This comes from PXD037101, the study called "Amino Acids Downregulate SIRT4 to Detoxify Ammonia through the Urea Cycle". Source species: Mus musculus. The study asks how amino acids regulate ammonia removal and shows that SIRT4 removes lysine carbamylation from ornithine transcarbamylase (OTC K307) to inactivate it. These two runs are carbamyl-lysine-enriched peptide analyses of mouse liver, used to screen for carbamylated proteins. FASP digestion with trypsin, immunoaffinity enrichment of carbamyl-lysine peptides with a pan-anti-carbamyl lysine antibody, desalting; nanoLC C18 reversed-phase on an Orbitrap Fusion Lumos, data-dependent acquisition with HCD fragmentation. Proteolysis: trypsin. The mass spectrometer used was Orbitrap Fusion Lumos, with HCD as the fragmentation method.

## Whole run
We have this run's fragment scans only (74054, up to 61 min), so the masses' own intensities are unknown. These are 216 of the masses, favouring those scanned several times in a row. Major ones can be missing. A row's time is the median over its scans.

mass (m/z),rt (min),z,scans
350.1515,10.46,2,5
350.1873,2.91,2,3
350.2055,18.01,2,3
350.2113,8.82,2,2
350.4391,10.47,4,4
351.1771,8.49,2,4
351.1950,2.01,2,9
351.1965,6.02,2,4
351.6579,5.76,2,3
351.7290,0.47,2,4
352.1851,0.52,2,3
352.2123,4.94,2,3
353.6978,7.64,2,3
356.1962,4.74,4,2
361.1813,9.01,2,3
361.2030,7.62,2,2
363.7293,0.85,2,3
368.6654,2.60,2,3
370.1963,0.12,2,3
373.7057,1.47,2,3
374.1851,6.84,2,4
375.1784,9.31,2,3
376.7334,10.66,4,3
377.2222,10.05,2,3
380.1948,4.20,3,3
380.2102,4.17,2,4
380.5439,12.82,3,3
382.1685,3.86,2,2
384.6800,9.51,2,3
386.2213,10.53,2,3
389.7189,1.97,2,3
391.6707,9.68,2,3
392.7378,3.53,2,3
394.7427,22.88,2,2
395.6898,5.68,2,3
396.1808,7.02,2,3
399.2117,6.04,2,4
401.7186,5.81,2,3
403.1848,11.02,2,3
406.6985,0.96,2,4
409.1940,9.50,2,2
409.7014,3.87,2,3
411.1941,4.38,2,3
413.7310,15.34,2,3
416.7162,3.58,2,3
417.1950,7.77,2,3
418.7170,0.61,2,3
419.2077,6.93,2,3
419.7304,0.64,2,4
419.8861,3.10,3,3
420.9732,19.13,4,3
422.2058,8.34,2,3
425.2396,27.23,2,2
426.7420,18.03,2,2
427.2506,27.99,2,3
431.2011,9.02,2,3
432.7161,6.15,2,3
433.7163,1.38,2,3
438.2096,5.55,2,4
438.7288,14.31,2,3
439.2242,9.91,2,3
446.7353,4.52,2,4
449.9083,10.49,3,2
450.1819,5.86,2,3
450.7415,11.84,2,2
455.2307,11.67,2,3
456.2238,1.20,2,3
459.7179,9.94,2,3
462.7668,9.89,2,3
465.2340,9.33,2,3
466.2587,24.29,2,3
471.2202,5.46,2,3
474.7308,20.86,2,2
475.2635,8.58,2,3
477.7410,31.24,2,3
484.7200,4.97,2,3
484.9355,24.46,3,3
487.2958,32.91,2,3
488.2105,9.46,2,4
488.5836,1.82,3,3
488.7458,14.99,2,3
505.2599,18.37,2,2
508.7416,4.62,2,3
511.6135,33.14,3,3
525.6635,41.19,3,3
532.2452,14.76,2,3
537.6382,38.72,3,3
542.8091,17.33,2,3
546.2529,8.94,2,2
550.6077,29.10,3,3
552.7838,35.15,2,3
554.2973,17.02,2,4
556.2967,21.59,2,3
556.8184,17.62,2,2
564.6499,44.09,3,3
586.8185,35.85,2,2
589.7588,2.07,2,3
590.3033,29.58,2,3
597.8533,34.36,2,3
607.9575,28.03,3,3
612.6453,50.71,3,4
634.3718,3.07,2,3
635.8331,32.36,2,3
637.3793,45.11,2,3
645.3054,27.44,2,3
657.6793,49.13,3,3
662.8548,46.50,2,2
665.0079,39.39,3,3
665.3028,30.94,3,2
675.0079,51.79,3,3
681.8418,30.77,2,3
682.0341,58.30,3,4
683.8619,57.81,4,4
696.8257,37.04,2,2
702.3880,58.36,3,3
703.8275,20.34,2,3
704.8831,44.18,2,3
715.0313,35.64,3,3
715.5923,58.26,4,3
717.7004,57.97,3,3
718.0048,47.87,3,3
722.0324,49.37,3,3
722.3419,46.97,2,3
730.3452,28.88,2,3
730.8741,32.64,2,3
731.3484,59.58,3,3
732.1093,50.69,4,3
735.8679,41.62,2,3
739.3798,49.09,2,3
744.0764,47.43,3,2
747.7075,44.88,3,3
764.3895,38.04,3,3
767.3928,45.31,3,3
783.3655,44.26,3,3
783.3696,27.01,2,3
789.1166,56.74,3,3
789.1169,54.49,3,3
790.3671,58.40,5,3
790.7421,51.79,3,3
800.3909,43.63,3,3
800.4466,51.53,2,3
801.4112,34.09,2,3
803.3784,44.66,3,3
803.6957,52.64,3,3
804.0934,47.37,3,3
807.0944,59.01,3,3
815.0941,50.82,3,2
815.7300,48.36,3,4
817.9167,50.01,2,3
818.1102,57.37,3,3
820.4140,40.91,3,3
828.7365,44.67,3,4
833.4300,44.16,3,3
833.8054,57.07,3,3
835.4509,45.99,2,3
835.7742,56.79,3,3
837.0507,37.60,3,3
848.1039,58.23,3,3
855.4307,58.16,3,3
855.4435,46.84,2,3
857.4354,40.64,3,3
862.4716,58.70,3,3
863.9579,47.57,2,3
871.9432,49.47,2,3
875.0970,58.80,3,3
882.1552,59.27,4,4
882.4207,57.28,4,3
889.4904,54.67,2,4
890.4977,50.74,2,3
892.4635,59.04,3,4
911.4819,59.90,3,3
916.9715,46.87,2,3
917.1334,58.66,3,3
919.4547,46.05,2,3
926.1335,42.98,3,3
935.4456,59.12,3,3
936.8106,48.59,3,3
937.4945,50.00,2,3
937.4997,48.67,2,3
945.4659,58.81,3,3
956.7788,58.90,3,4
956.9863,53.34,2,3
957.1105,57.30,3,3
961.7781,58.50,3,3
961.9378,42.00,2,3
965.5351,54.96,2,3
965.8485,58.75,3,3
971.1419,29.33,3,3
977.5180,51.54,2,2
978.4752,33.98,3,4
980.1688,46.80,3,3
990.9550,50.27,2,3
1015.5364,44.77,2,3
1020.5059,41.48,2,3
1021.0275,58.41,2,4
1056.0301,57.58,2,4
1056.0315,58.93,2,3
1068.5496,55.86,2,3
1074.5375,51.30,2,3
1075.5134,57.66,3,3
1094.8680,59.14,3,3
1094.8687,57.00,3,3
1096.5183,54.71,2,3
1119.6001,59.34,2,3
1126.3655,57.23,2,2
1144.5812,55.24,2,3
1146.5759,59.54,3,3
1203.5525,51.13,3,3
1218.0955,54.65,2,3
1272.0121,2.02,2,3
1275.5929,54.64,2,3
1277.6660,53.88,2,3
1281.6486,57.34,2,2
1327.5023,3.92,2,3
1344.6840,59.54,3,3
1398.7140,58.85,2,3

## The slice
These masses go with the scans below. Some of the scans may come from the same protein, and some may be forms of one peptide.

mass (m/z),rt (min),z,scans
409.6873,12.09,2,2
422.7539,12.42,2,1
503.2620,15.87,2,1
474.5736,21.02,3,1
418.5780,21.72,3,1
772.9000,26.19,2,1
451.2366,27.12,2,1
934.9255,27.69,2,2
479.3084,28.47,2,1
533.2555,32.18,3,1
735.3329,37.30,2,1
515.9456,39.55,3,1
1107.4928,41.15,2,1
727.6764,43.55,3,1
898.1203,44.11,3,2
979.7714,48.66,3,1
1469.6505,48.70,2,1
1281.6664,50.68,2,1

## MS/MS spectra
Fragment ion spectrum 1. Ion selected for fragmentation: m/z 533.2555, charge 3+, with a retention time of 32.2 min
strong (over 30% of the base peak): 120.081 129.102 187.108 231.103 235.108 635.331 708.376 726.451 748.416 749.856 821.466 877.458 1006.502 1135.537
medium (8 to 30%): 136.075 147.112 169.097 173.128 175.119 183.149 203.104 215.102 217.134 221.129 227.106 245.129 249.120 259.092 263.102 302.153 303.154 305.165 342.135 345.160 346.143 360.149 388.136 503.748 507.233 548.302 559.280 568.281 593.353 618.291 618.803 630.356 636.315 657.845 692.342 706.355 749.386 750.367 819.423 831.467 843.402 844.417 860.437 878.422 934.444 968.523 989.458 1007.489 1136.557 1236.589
Candidates:
  VDFTEEEISNMRK 99%
Fragment annotation: y1 +K = 147.11, y4 +NMR = 548.30, y5 +S = 635.33, y6 +I = 748.42, y7 +E = 877.46, y8 +E = 1006.50, y8 2+ = 503.75, y9 +E = 1135.54, y9 2+ = 568.28, y10 +T = 1236.59, y10 2+ = 618.80, y11 2+ +F = 692.34, y12 2+ +D = 749.86, b2 +VD = 215.10, y1-H2O = 129.10, y5-NH3 = 618.29, y7-NH3 = 860.44, y8-NH3 = 989.46, a2 = 187.11, internal DF-CO = 235.11, internal EE = 259.09, internal DF = 263.10, internal EEE = 388.14, imm(F) = 120.08

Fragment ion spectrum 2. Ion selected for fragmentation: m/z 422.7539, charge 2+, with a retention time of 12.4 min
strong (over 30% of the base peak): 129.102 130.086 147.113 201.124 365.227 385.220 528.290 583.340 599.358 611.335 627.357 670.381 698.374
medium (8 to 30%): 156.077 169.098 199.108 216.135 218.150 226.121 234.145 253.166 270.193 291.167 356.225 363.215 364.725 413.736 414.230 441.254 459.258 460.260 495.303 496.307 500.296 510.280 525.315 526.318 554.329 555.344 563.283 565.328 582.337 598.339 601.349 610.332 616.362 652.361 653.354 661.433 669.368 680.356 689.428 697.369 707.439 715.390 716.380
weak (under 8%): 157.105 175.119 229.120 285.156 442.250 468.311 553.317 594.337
Candidates:
  RNLGSVAK 95%
Fragment annotation: y1 +K = 147.11, y2 +A = 218.15, b4 = 441.25, b5 +S = 528.29, b6 +V = 627.36, y1-H2O = 129.10, y1-NH3 = 130.09, y2-NH3 = 201.12, y7-H2O = 670.38, b5-H2O = 510.28, b6-NH3 = 610.33, a5 = 500.30, a6 = 599.36, internal NLG = 285.16

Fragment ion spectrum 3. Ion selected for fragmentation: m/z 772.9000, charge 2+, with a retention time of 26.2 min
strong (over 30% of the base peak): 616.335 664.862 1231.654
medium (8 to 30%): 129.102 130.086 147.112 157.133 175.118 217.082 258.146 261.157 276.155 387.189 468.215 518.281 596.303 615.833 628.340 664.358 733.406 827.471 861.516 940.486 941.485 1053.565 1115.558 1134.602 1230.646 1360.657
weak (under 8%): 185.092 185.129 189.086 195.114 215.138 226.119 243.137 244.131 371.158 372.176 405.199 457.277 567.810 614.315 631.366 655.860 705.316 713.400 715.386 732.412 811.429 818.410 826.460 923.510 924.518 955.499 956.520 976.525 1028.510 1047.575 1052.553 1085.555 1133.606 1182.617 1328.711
Candidates:
  KGGEIEILNNTDNK 90%
Fragment annotation: y1 +K = 147.11, y2 +N = 261.16, y6 = 705.32, y7 +L = 818.41, b6 = 614.32, y1-H2O = 129.10, y1-NH3 = 130.09, y2-NH3 = 244.13, b3-NH3 = 226.12, b6-H2O = 596.30
Likely interfering peptide: TDPPSADKTLLEEK (2+), giving b2 = 217.08, y2 = 276.16, y3 = 405.20, y4 = 518.28, y5 = 631.37, y6 = 732.41, y10 = 1133.61

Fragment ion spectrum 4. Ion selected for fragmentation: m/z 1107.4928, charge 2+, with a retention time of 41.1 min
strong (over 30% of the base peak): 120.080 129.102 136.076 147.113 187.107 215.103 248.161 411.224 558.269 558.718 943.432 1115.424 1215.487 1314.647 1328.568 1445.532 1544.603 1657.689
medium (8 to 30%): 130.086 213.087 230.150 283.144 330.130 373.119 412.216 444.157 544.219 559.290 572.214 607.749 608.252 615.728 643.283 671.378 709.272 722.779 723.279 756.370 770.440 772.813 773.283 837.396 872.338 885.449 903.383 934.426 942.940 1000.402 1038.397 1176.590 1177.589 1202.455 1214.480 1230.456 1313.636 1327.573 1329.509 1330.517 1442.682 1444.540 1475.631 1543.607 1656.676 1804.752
Candidates:
  DVDPDC[+57.0215]AQHYQDVLFYTK 99%
Fragment annotation: y1 +K = 147.11, y2 +T = 248.16, y3 +Y = 411.22, y5 +LF = 671.38, y6 +V = 770.44, y9 +YQD = 1176.59, y10 +H = 1313.64, y15 2+ = 942.94, b2 +DV = 215.10, b3 +D = 330.13, b7 = 773.28, b9 +QH = 1038.40, b11 +YQ = 1329.51, b12 +D = 1444.54, b12 2+ = 722.78, b13 +V = 1543.61, b14 +L = 1656.68, y1-H2O = 129.10, y1-NH3 = 130.09, y2-H2O = 230.15, y15-NH3 2+ = 934.43, a2 = 187.11, internal PDC[+57.0215] = 373.12, internal PDC[+57.0215]A = 444.16, internal HYQD = 544.22, internal PDC[+57.0215]AQ = 572.21, internal PDC[+57.0215]AQH = 709.27, imm(F) = 120.08, imm(Y) = 136.08, b12 2+ M+1 = 723.28, y9 M+1 = 1177.59, b11 M+1 = 1330.52, b12 M+1 = 1445.53

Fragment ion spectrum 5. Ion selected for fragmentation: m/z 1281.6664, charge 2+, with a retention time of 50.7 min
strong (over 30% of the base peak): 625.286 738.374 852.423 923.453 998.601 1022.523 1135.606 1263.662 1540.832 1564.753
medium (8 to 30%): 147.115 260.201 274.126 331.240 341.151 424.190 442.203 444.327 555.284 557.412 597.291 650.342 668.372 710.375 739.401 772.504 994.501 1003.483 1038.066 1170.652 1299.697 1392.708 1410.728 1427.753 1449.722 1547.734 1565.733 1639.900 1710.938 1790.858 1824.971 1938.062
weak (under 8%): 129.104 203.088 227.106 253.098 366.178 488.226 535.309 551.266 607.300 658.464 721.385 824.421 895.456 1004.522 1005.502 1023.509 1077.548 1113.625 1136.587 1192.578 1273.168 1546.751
Candidates:
  MAAVDHINAVLQEGDPENTLLALK 99%
Fragment annotation: y1 +K = 147.12, y2 +L = 260.20, y3 +A = 331.24, y4 +L = 444.33, y5 +L = 557.41, y6 +T = 658.46, y7 +N = 772.50, y9 +PE = 998.60, y10 +D = 1113.63, y11 +G = 1170.65, y12 +E = 1299.70, y12 2+ = 650.34, y13 +Q = 1427.75, y14 +L = 1540.83, y15 +V = 1639.90, y16 +A = 1710.94, y17 +N = 1824.97, y18 +I = 1938.06, y19 2+ +H = 1038.07, b2 +MA = 203.09, b3 +A = 274.13, b5 +VD = 488.23, b6 +H = 625.29, b7 +I = 738.37, b8 +N = 852.42, b9 +A = 923.45, b10 +V = 1022.52, b11 +L = 1135.61, b12 +Q = 1263.66, b13 +E = 1392.71, b14 +G = 1449.72, b15 +D = 1564.75, b17 +PE = 1790.86, b19 2+ +NT = 1003.48, y1-H2O = 129.10, y13-NH3 = 1410.73, y21-NH3 2+ = 1136.59, b10-H2O = 1004.52, b10-NH3 = 1005.50, b15-H2O = 1546.75, b15-NH3 = 1547.73, a6 = 597.29, a7 = 710.38, a8 = 824.42, a9 = 895.46, p-NH3 2+ = 1273.17, internal PE = 227.11, internal DH = 253.10, internal PEN = 341.15, internal PENTL = 555.28, internal PENTLL = 668.37

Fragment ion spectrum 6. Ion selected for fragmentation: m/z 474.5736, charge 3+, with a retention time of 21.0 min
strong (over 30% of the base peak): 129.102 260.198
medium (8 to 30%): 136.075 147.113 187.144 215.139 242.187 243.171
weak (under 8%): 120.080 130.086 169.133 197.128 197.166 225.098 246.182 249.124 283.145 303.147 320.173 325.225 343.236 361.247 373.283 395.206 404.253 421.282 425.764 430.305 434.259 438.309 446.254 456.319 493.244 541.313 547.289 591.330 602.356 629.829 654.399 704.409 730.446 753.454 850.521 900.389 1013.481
Candidates:
  YFEDHKNEIVK 90%
Fragment annotation: y1 +K = 147.11, y2 +V = 246.18, y5 +NEI = 602.36, y6 +K = 730.45, y7 2+ +H = 434.26, y10 2+ +FED = 629.83, y1-H2O = 129.10, y1-NH3 = 130.09, y9-H2O 2+ = 547.29, a2 = 283.15, imm(F) = 120.08, imm(Y) = 136.08

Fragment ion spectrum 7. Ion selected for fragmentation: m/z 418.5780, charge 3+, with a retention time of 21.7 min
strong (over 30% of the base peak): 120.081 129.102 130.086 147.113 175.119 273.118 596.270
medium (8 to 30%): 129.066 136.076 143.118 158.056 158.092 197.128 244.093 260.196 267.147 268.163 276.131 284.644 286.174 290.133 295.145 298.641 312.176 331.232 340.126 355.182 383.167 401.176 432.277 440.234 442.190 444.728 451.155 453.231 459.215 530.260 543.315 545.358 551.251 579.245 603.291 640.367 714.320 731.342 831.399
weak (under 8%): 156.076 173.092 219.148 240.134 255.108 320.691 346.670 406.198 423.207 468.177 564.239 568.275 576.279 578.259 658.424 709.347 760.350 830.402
Candidates:
  KQSDHILTALK 99%
Fragment annotation: y1 +K = 147.11, y2 +L = 260.20, y3 +A = 331.23, y4 +T = 432.28, y5 +L = 545.36, b4 = 459.22, b5 +H = 596.27, b5 2+ = 298.64, b6 +I = 709.35, b6 2+ = 355.18, y1-H2O = 129.10, y1-NH3 = 130.09, b2-NH3 = 240.13, b2-H2O 2+ = 120.08, b4-NH3 = 442.19, b5-H2O = 578.26, b5-NH3 = 579.25, b5-NH3 2+ = 290.13, b6-NH3 2+ = 346.67, a5 = 568.28, internal LTA-H2O = 268.16, internal LTA = 286.17, internal QSDH = 468.18

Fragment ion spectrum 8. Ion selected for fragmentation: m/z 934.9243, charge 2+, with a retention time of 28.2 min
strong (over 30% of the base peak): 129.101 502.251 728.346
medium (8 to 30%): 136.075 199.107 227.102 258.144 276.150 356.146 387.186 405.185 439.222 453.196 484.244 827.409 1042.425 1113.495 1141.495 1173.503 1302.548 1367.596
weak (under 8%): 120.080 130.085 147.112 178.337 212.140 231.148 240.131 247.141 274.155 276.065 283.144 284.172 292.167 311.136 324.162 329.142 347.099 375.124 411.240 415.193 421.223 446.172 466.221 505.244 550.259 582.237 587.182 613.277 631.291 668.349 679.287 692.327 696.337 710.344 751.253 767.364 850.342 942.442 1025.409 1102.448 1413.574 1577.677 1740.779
Candidates:
  KYFQEAC[+57.0215]DVPEPEEK 99%
Fragment annotation: y1 +K = 147.11, y2 +E = 276.15, y4 +PE = 502.25, y5 +E = 631.29, y6 +P = 728.35, y7 +V = 827.41, y8 +D = 942.44, y10 +AC[+57.0215] = 1173.50, y11 +E = 1302.55, y13 +FQ = 1577.68, b2 +KY = 292.17, b5 +FQE = 696.34, b6 +A = 767.36, b8 +C[+57.0215]D = 1042.43, b9 +V = 1141.50, b11 +PE = 1367.60, y1-H2O = 129.10, y1-NH3 = 130.09, y2-H2O = 258.14, y3-H2O = 387.19, y4-H2O = 484.24, y5-H2O = 613.28, y6-H2O = 710.34, y12-NH3 = 1413.57, b2-H2O = 274.16, b3-H2O = 421.22, b4-NH3 = 550.26, b8-NH3 = 1025.41, a3 = 411.24, a9 = 1113.50, internal PE-CO = 199.11, internal PE = 227.10, internal C[+57.0215]D = 276.07, internal YF-CO = 283.14, internal YF = 311.14, internal QEA = 329.14, internal AC[+57.0215]D = 347.10, internal EPE = 356.15, internal AC[+57.0215]DV = 446.17, internal PEPE = 453.20, internal PEPEE = 582.24, imm(F) = 120.08, imm(Y) = 136.08

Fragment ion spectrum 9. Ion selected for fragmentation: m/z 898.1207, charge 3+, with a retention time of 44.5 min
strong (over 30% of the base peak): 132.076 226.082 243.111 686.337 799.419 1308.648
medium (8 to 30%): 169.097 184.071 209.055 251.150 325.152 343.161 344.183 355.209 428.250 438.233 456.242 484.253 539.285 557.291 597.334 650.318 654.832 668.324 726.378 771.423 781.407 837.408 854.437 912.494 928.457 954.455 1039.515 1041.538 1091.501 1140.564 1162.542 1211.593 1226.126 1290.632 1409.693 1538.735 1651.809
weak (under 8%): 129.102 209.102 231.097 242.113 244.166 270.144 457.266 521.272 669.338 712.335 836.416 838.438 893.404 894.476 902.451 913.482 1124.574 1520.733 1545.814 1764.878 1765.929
Candidates:
  NQPGSTLTEILETPATGQQELEHAK 99%
Fragment annotation: y3 +HAK = 355.21, y4 +E = 484.25, y5 +L = 597.33, y6 +E = 726.38, y7 +Q = 854.44, y9 +GQ = 1039.52, y10 +T = 1140.56, y11 +A = 1211.59, y12 +P = 1308.65, y12 2+ = 654.83, y13 +T = 1409.69, y14 +E = 1538.74, y15 +L = 1651.81, y16 +I = 1764.88, b2 +NQ = 243.11, b10 = 1041.54, y1-H2O = 129.10, y7-H2O = 836.42, y7-NH3 = 837.41, y12-H2O = 1290.63, y14-H2O = 1520.73, b2-NH3 = 226.08, internal PA = 169.10, internal HA = 209.10, internal TE = 231.10, internal PGS = 242.11, internal TPA = 270.14, internal PGST = 343.16, internal LTE = 344.18, internal PGSTL = 456.24, internal LTEI = 457.27, internal PGSTLT = 557.29

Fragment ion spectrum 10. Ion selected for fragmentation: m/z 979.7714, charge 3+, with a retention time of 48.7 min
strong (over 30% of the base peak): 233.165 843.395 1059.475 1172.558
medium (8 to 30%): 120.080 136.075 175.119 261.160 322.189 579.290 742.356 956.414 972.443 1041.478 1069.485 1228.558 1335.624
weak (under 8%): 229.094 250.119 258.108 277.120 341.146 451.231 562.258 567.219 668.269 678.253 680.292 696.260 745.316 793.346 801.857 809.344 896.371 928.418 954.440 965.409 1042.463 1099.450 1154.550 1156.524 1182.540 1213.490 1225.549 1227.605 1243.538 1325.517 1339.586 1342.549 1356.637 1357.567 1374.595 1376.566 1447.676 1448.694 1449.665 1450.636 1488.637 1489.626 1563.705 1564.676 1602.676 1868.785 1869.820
Candidates:
  LFEGENEHLSSMNNYLSETYQEFR 99%
Fragment annotation: y1 +R = 175.12, y2 +F = 322.19, y3 +E = 451.23, y4 +Q = 579.29, y5 +Y = 742.36, y6 +T = 843.40, y7 +E = 972.44, y8 +S = 1059.48, y9 +L = 1172.56, y10 +Y = 1335.62, y11 +N = 1449.67, y12 +N = 1563.71, y15 +SSM = 1868.79, b2 +LF = 261.16, b8 = 956.41, b9 +L = 1069.49, b10 +S = 1156.52, b11 +S = 1243.54, b12 +M = 1374.60, b13 +N = 1488.64, b14 +N = 1602.68, b14 2+ = 801.86, y4-NH3 = 562.26, y7-H2O = 954.44, y8-H2O = 1041.48, y8-NH3 = 1042.46, y9-H2O = 1154.55, b11-H2O = 1225.55, b12-NH3 = 1357.57, b14-NH3 2+ = 793.35, a2 = 233.17, a8 = 928.42, internal NN = 229.09, internal QE = 258.11, internal FE = 277.12, imm(F) = 120.08, imm(Y) = 136.08

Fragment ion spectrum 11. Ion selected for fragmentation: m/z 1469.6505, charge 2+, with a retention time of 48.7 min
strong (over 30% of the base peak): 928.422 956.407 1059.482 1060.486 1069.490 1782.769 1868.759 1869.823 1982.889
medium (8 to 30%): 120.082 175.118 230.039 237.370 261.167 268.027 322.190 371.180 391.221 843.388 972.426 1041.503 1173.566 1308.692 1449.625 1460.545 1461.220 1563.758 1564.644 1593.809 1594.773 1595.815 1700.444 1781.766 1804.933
Candidates:
  LFEGENEHLSSMN[+0.9840]NYLSETYQEFR 45%
  LFEGENEHLSSMNN[+0.9840]YLSETYQEFR 35%
Localization is not certain.
Fragment annotation under the best match: y1 +R = 175.12, y2 +F = 322.19, y6 = 843.39, y7 +E = 972.43, y8 +S = 1059.48, y14 = 1782.77, y15 +S = 1869.82, y16 +L = 1982.89, y17 2+ +H = 1060.49, b8 = 956.41, b9 +L = 1069.49, a8 = 928.42, a9 = 1041.50, imm(F) = 120.08

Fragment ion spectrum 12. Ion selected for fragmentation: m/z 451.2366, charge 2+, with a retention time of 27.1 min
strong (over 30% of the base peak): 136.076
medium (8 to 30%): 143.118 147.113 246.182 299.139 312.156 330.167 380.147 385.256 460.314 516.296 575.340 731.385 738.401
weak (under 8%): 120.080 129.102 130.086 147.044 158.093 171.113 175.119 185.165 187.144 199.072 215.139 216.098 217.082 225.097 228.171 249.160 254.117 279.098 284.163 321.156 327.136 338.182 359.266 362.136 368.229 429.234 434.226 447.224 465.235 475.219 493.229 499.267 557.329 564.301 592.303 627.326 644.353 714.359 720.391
Candidates:
  YYDTLVK 99%
Fragment annotation: y1 +K = 147.11, y2 +V = 246.18, y3 +L = 359.27, y4 +T = 460.31, y5 +D = 575.34, y6 +Y = 738.40, b2 +YY = 327.14, y1-H2O = 129.10, y1-NH3 = 130.09, y2-H2O = 228.17, y5-H2O = 557.33, y6-H2O = 720.39, a2 = 299.14, internal TL-CO = 187.14, internal DT-H2O = 199.07, internal TL = 215.14, internal DT = 217.08, internal YD = 279.10, internal DTL-H2O = 312.16, internal DTL = 330.17, internal YDT-H2O = 362.14, internal YDT = 380.15, internal DTLV = 429.23, internal YDTL = 493.23, imm(Y) = 136.08

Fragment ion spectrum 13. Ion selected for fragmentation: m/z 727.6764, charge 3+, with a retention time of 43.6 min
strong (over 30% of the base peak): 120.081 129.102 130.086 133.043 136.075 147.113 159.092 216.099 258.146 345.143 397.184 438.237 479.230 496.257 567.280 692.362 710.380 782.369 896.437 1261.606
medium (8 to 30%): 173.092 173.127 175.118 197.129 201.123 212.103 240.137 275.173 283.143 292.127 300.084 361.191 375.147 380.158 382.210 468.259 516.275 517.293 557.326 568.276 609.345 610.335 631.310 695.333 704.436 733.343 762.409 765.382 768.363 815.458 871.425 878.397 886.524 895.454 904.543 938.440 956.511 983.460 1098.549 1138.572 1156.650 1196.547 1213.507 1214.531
Candidates:
  NPNAVLTC[+57.0215]VDDSLSQEYQK 99%
Fragment annotation: y1 +K = 147.11, y2 +Q = 275.17, y3 +Y = 438.24, y4 +E = 567.28, y5 +Q = 695.33, y6 +S = 782.37, y7 +L = 895.45, b2 +NP = 212.10, b4 +NA = 397.18, b5 +V = 496.26, b6 +L = 609.35, b7 +T = 710.38, y1-H2O = 129.10, y1-NH3 = 130.09, y2-NH3 = 258.15, b4-NH3 = 380.16, b5-NH3 = 479.23, b7-H2O = 692.36, a5 = 468.26, internal PNA = 283.14, internal SQE = 345.14, internal PNAV = 382.21, imm(C(cam)) = 133.04, imm(Y) = 136.08

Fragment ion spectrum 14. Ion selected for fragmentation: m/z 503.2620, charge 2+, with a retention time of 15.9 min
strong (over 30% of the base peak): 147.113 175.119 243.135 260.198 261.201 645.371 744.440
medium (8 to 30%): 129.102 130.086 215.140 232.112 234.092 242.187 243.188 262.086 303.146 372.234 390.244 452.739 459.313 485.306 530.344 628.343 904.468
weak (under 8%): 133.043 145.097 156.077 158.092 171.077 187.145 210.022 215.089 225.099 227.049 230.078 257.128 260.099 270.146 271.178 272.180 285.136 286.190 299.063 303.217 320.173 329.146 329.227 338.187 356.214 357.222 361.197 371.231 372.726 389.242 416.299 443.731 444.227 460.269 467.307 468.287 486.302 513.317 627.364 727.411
Candidates:
  TC[+57.0215]VDNLKR 99%
Fragment annotation: y1 +R = 175.12, y2 +K = 303.22, y3 +L = 416.30, y4 +N = 530.34, y5 +D = 645.37, y6 +V = 744.44, y6 2+ = 372.73, y7 +C[+57.0215] = 904.47, y7 2+ = 452.74, b2 +TC[+57.0215] = 262.09, y1-NH3 = 158.09, y2-NH3 = 286.19, y4-NH3 = 513.32, y5-H2O = 627.36, y5-NH3 = 628.34, y6-NH3 = 727.41, y7-H2O 2+ = 443.73, y7-NH3 2+ = 444.23, a2 = 234.09, internal VDN = 329.15, imm(C(cam)) = 133.04

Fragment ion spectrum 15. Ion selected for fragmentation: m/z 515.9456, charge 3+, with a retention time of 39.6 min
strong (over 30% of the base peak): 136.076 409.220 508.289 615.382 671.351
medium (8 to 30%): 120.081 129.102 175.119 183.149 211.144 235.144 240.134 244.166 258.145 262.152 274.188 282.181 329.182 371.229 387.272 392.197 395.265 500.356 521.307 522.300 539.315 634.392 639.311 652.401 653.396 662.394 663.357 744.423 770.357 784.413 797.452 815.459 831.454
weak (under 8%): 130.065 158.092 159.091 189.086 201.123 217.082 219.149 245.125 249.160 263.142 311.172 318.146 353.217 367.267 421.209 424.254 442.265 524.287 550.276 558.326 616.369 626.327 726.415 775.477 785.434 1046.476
Candidates:
  EKLWSASEDLLVR 99%
Fragment annotation: y1 +R = 175.12, y2 +V = 274.19, y3 +L = 387.27, y4 +L = 500.36, y5 +D = 615.38, y6 +E = 744.42, y7 +S = 831.45, b2 +EK = 258.15, b3 +L = 371.23, b9 = 1046.48, y1-NH3 = 158.09, y6-H2O = 726.42, b2-H2O = 240.13, b3-H2O = 353.22, b5-H2O = 626.33, imm(W) = 159.09

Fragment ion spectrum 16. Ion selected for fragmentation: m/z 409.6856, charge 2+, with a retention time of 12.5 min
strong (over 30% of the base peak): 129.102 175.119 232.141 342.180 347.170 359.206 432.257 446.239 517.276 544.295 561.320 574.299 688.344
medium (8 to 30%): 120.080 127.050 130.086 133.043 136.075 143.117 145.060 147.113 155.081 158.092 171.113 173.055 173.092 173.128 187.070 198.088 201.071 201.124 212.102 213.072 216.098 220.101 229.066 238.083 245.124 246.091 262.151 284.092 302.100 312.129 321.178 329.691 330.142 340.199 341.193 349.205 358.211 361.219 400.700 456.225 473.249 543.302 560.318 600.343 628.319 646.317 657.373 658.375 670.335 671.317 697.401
Candidates:
  DGEAVDGR 99%
Fragment annotation: y1 +R = 175.12, y2 +G = 232.14, y3 +D = 347.17, y4 +V = 446.24, y5 +A = 517.28, y6 +E = 646.32, b2 +DG = 173.06, b3 +E = 302.10, y1-NH3 = 158.09, y3-NH3 = 330.14, b3-H2O = 284.09, a2 = 145.06
Likely interfering peptide: MNTNPSR (2+), giving b2 = 246.09, y2 = 262.15, y3 = 359.21, y4 = 473.25, y5 = 574.30, y6 = 688.34

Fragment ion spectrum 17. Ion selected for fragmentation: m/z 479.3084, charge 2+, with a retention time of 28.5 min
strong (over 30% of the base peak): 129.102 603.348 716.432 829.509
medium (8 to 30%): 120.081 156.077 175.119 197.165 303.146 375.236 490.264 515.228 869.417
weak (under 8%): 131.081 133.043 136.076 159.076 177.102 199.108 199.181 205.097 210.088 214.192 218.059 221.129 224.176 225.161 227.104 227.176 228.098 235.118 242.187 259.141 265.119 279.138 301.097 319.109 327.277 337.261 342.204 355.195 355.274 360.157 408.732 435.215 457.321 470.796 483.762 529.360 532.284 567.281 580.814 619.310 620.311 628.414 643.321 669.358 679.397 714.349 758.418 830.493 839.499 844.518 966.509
Candidates:
  KLIIDVTR 99%
Fragment annotation: y1 +R = 175.12, y3 +VT = 375.24, y4 +D = 490.26, y5 +I = 603.35, y6 +I = 716.43, y7 +L = 829.51, b2 +KL = 242.19, b3 +I = 355.27, y2-NH3 = 259.14, b2-H2O = 224.18, b2-NH3 = 225.16, b3-H2O = 337.26, a2 = 214.19, a3 = 327.28, p-NH3 2+ = 470.80, internal LI-CO = 199.18, internal LI = 227.18, internal IID = 342.20
Likely interfering peptide: TGC[+57.0215]TFPEKPDFH (3+), giving y1 = 156.08, b2 = 159.08, y2 = 303.15, b3 = 319.11, y4 = 515.23, y5 = 643.32, y7 = 869.42

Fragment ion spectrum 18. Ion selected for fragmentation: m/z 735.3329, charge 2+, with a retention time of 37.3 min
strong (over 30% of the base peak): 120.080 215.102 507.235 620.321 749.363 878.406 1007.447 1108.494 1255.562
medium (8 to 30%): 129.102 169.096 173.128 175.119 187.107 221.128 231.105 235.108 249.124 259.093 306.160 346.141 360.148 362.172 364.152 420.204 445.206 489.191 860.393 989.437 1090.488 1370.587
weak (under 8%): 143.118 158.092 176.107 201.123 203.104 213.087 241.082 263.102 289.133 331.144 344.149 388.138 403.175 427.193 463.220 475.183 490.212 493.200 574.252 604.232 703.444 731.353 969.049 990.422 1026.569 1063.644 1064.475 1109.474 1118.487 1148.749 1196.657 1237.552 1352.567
Relative to scan 1, the neutral mass is about 128.09 Da lighter. Shared peaks include that scan's b2. Moved by the same mass: that scan's y4 to 420.20 (y3 here), y5 to 507.24 (y4 here), y6 to 620.32 (y5 here), y7 to 749.36 (y6 here), y8 to 878.41 (y7 here).
Candidates:
  VDFTEEEISNMR 99%
Fragment annotation: y1 +R = 175.12, y2 +M = 306.16, y3 +N = 420.20, y4 +S = 507.24, y5 +I = 620.32, y6 +E = 749.36, y7 +E = 878.41, y8 +E = 1007.45, y9 +T = 1108.49, y10 +F = 1255.56, y11 +D = 1370.59, b2 +VD = 215.10, b3 +F = 362.17, b4 +T = 463.22, y1-NH3 = 158.09, y2-NH3 = 289.13, y3-NH3 = 403.18, y4-NH3 = 490.21, y6-H2O = 731.35, y7-H2O = 860.39, y8-H2O = 989.44, y8-NH3 = 990.42, y9-H2O = 1090.49, y10-H2O = 1237.55, y11-H2O = 1352.57, b4-H2O = 445.21, b5-H2O = 574.25, a2 = 187.11, internal IS-CO = 173.13, internal IS = 201.12, internal FT-CO = 221.13, internal DF-CO = 235.11, internal EE-H2O = 241.08, internal FT = 249.12, internal EE = 259.09, internal DF = 263.10, internal DFT-H2O = 346.14, internal DFT = 364.15, internal EEE = 388.14, imm(F) = 120.08

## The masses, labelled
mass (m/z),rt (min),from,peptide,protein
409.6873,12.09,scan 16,DGEAVDGR,Iqgap2
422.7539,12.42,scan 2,RNLGSVAK,Iqgap2
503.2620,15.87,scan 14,TC[+57.0215]VDNLKR,Iqgap2
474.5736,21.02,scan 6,YFEDHKNEIVK,Iqgap2
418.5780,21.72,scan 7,KQSDHILTALK,Iqgap2
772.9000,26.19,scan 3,KGGEIEILNNTDNK,Iqgap2
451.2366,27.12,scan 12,YYDTLVK,Iqgap2
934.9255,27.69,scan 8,KYFQEAC[+57.0215]DVPEPEEK,Iqgap2
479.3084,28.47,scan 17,KLIIDVTR,Iqgap2
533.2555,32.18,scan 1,VDFTEEEISNMRK,Iqgap2
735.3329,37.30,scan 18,VDFTEEEISNMR,Iqgap2
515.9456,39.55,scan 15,EKLWSASEDLLVR,Iqgap2
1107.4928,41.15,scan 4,DVDPDC[+57.0215]AQHYQDVLFYTK,Iqgap2
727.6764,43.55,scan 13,NPNAVLTC[+57.0215]VDDSLSQEYQK,Iqgap2
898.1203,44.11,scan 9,NQPGSTLTEILETPATGQQELEHAK,Iqgap2
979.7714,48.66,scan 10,LFEGENEHLSSMNNYLSETYQEFR,Iqgap2
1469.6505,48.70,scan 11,LFEGENEHLSSMN[+0.9840]NYLSETYQEFR (only a guess),"Iqgap2, if the peptide is right"
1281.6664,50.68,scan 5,MAAVDHINAVLQEGDPENTLLALK,Iqgap2

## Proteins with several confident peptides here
- Scans 1, 2, 3, 4, 5, 6, 7, 8, 9, 10, 12, 13, 14, 15, 16, 17 and 18: 17 peptides of Ras GTPase-activating-like protein IQGAP2 (Iqgap2, Q3UQ44). These scans cover residues 172-184, 239-257, 304-327, 485-502, 552-562, 579-585, 654-666, 746-756, 856-869, 1136-1143, 1153-1191, 1290-1297, 1305-1337 and 1448-1455 of its 1575 residues. Scan 11 may belong here too.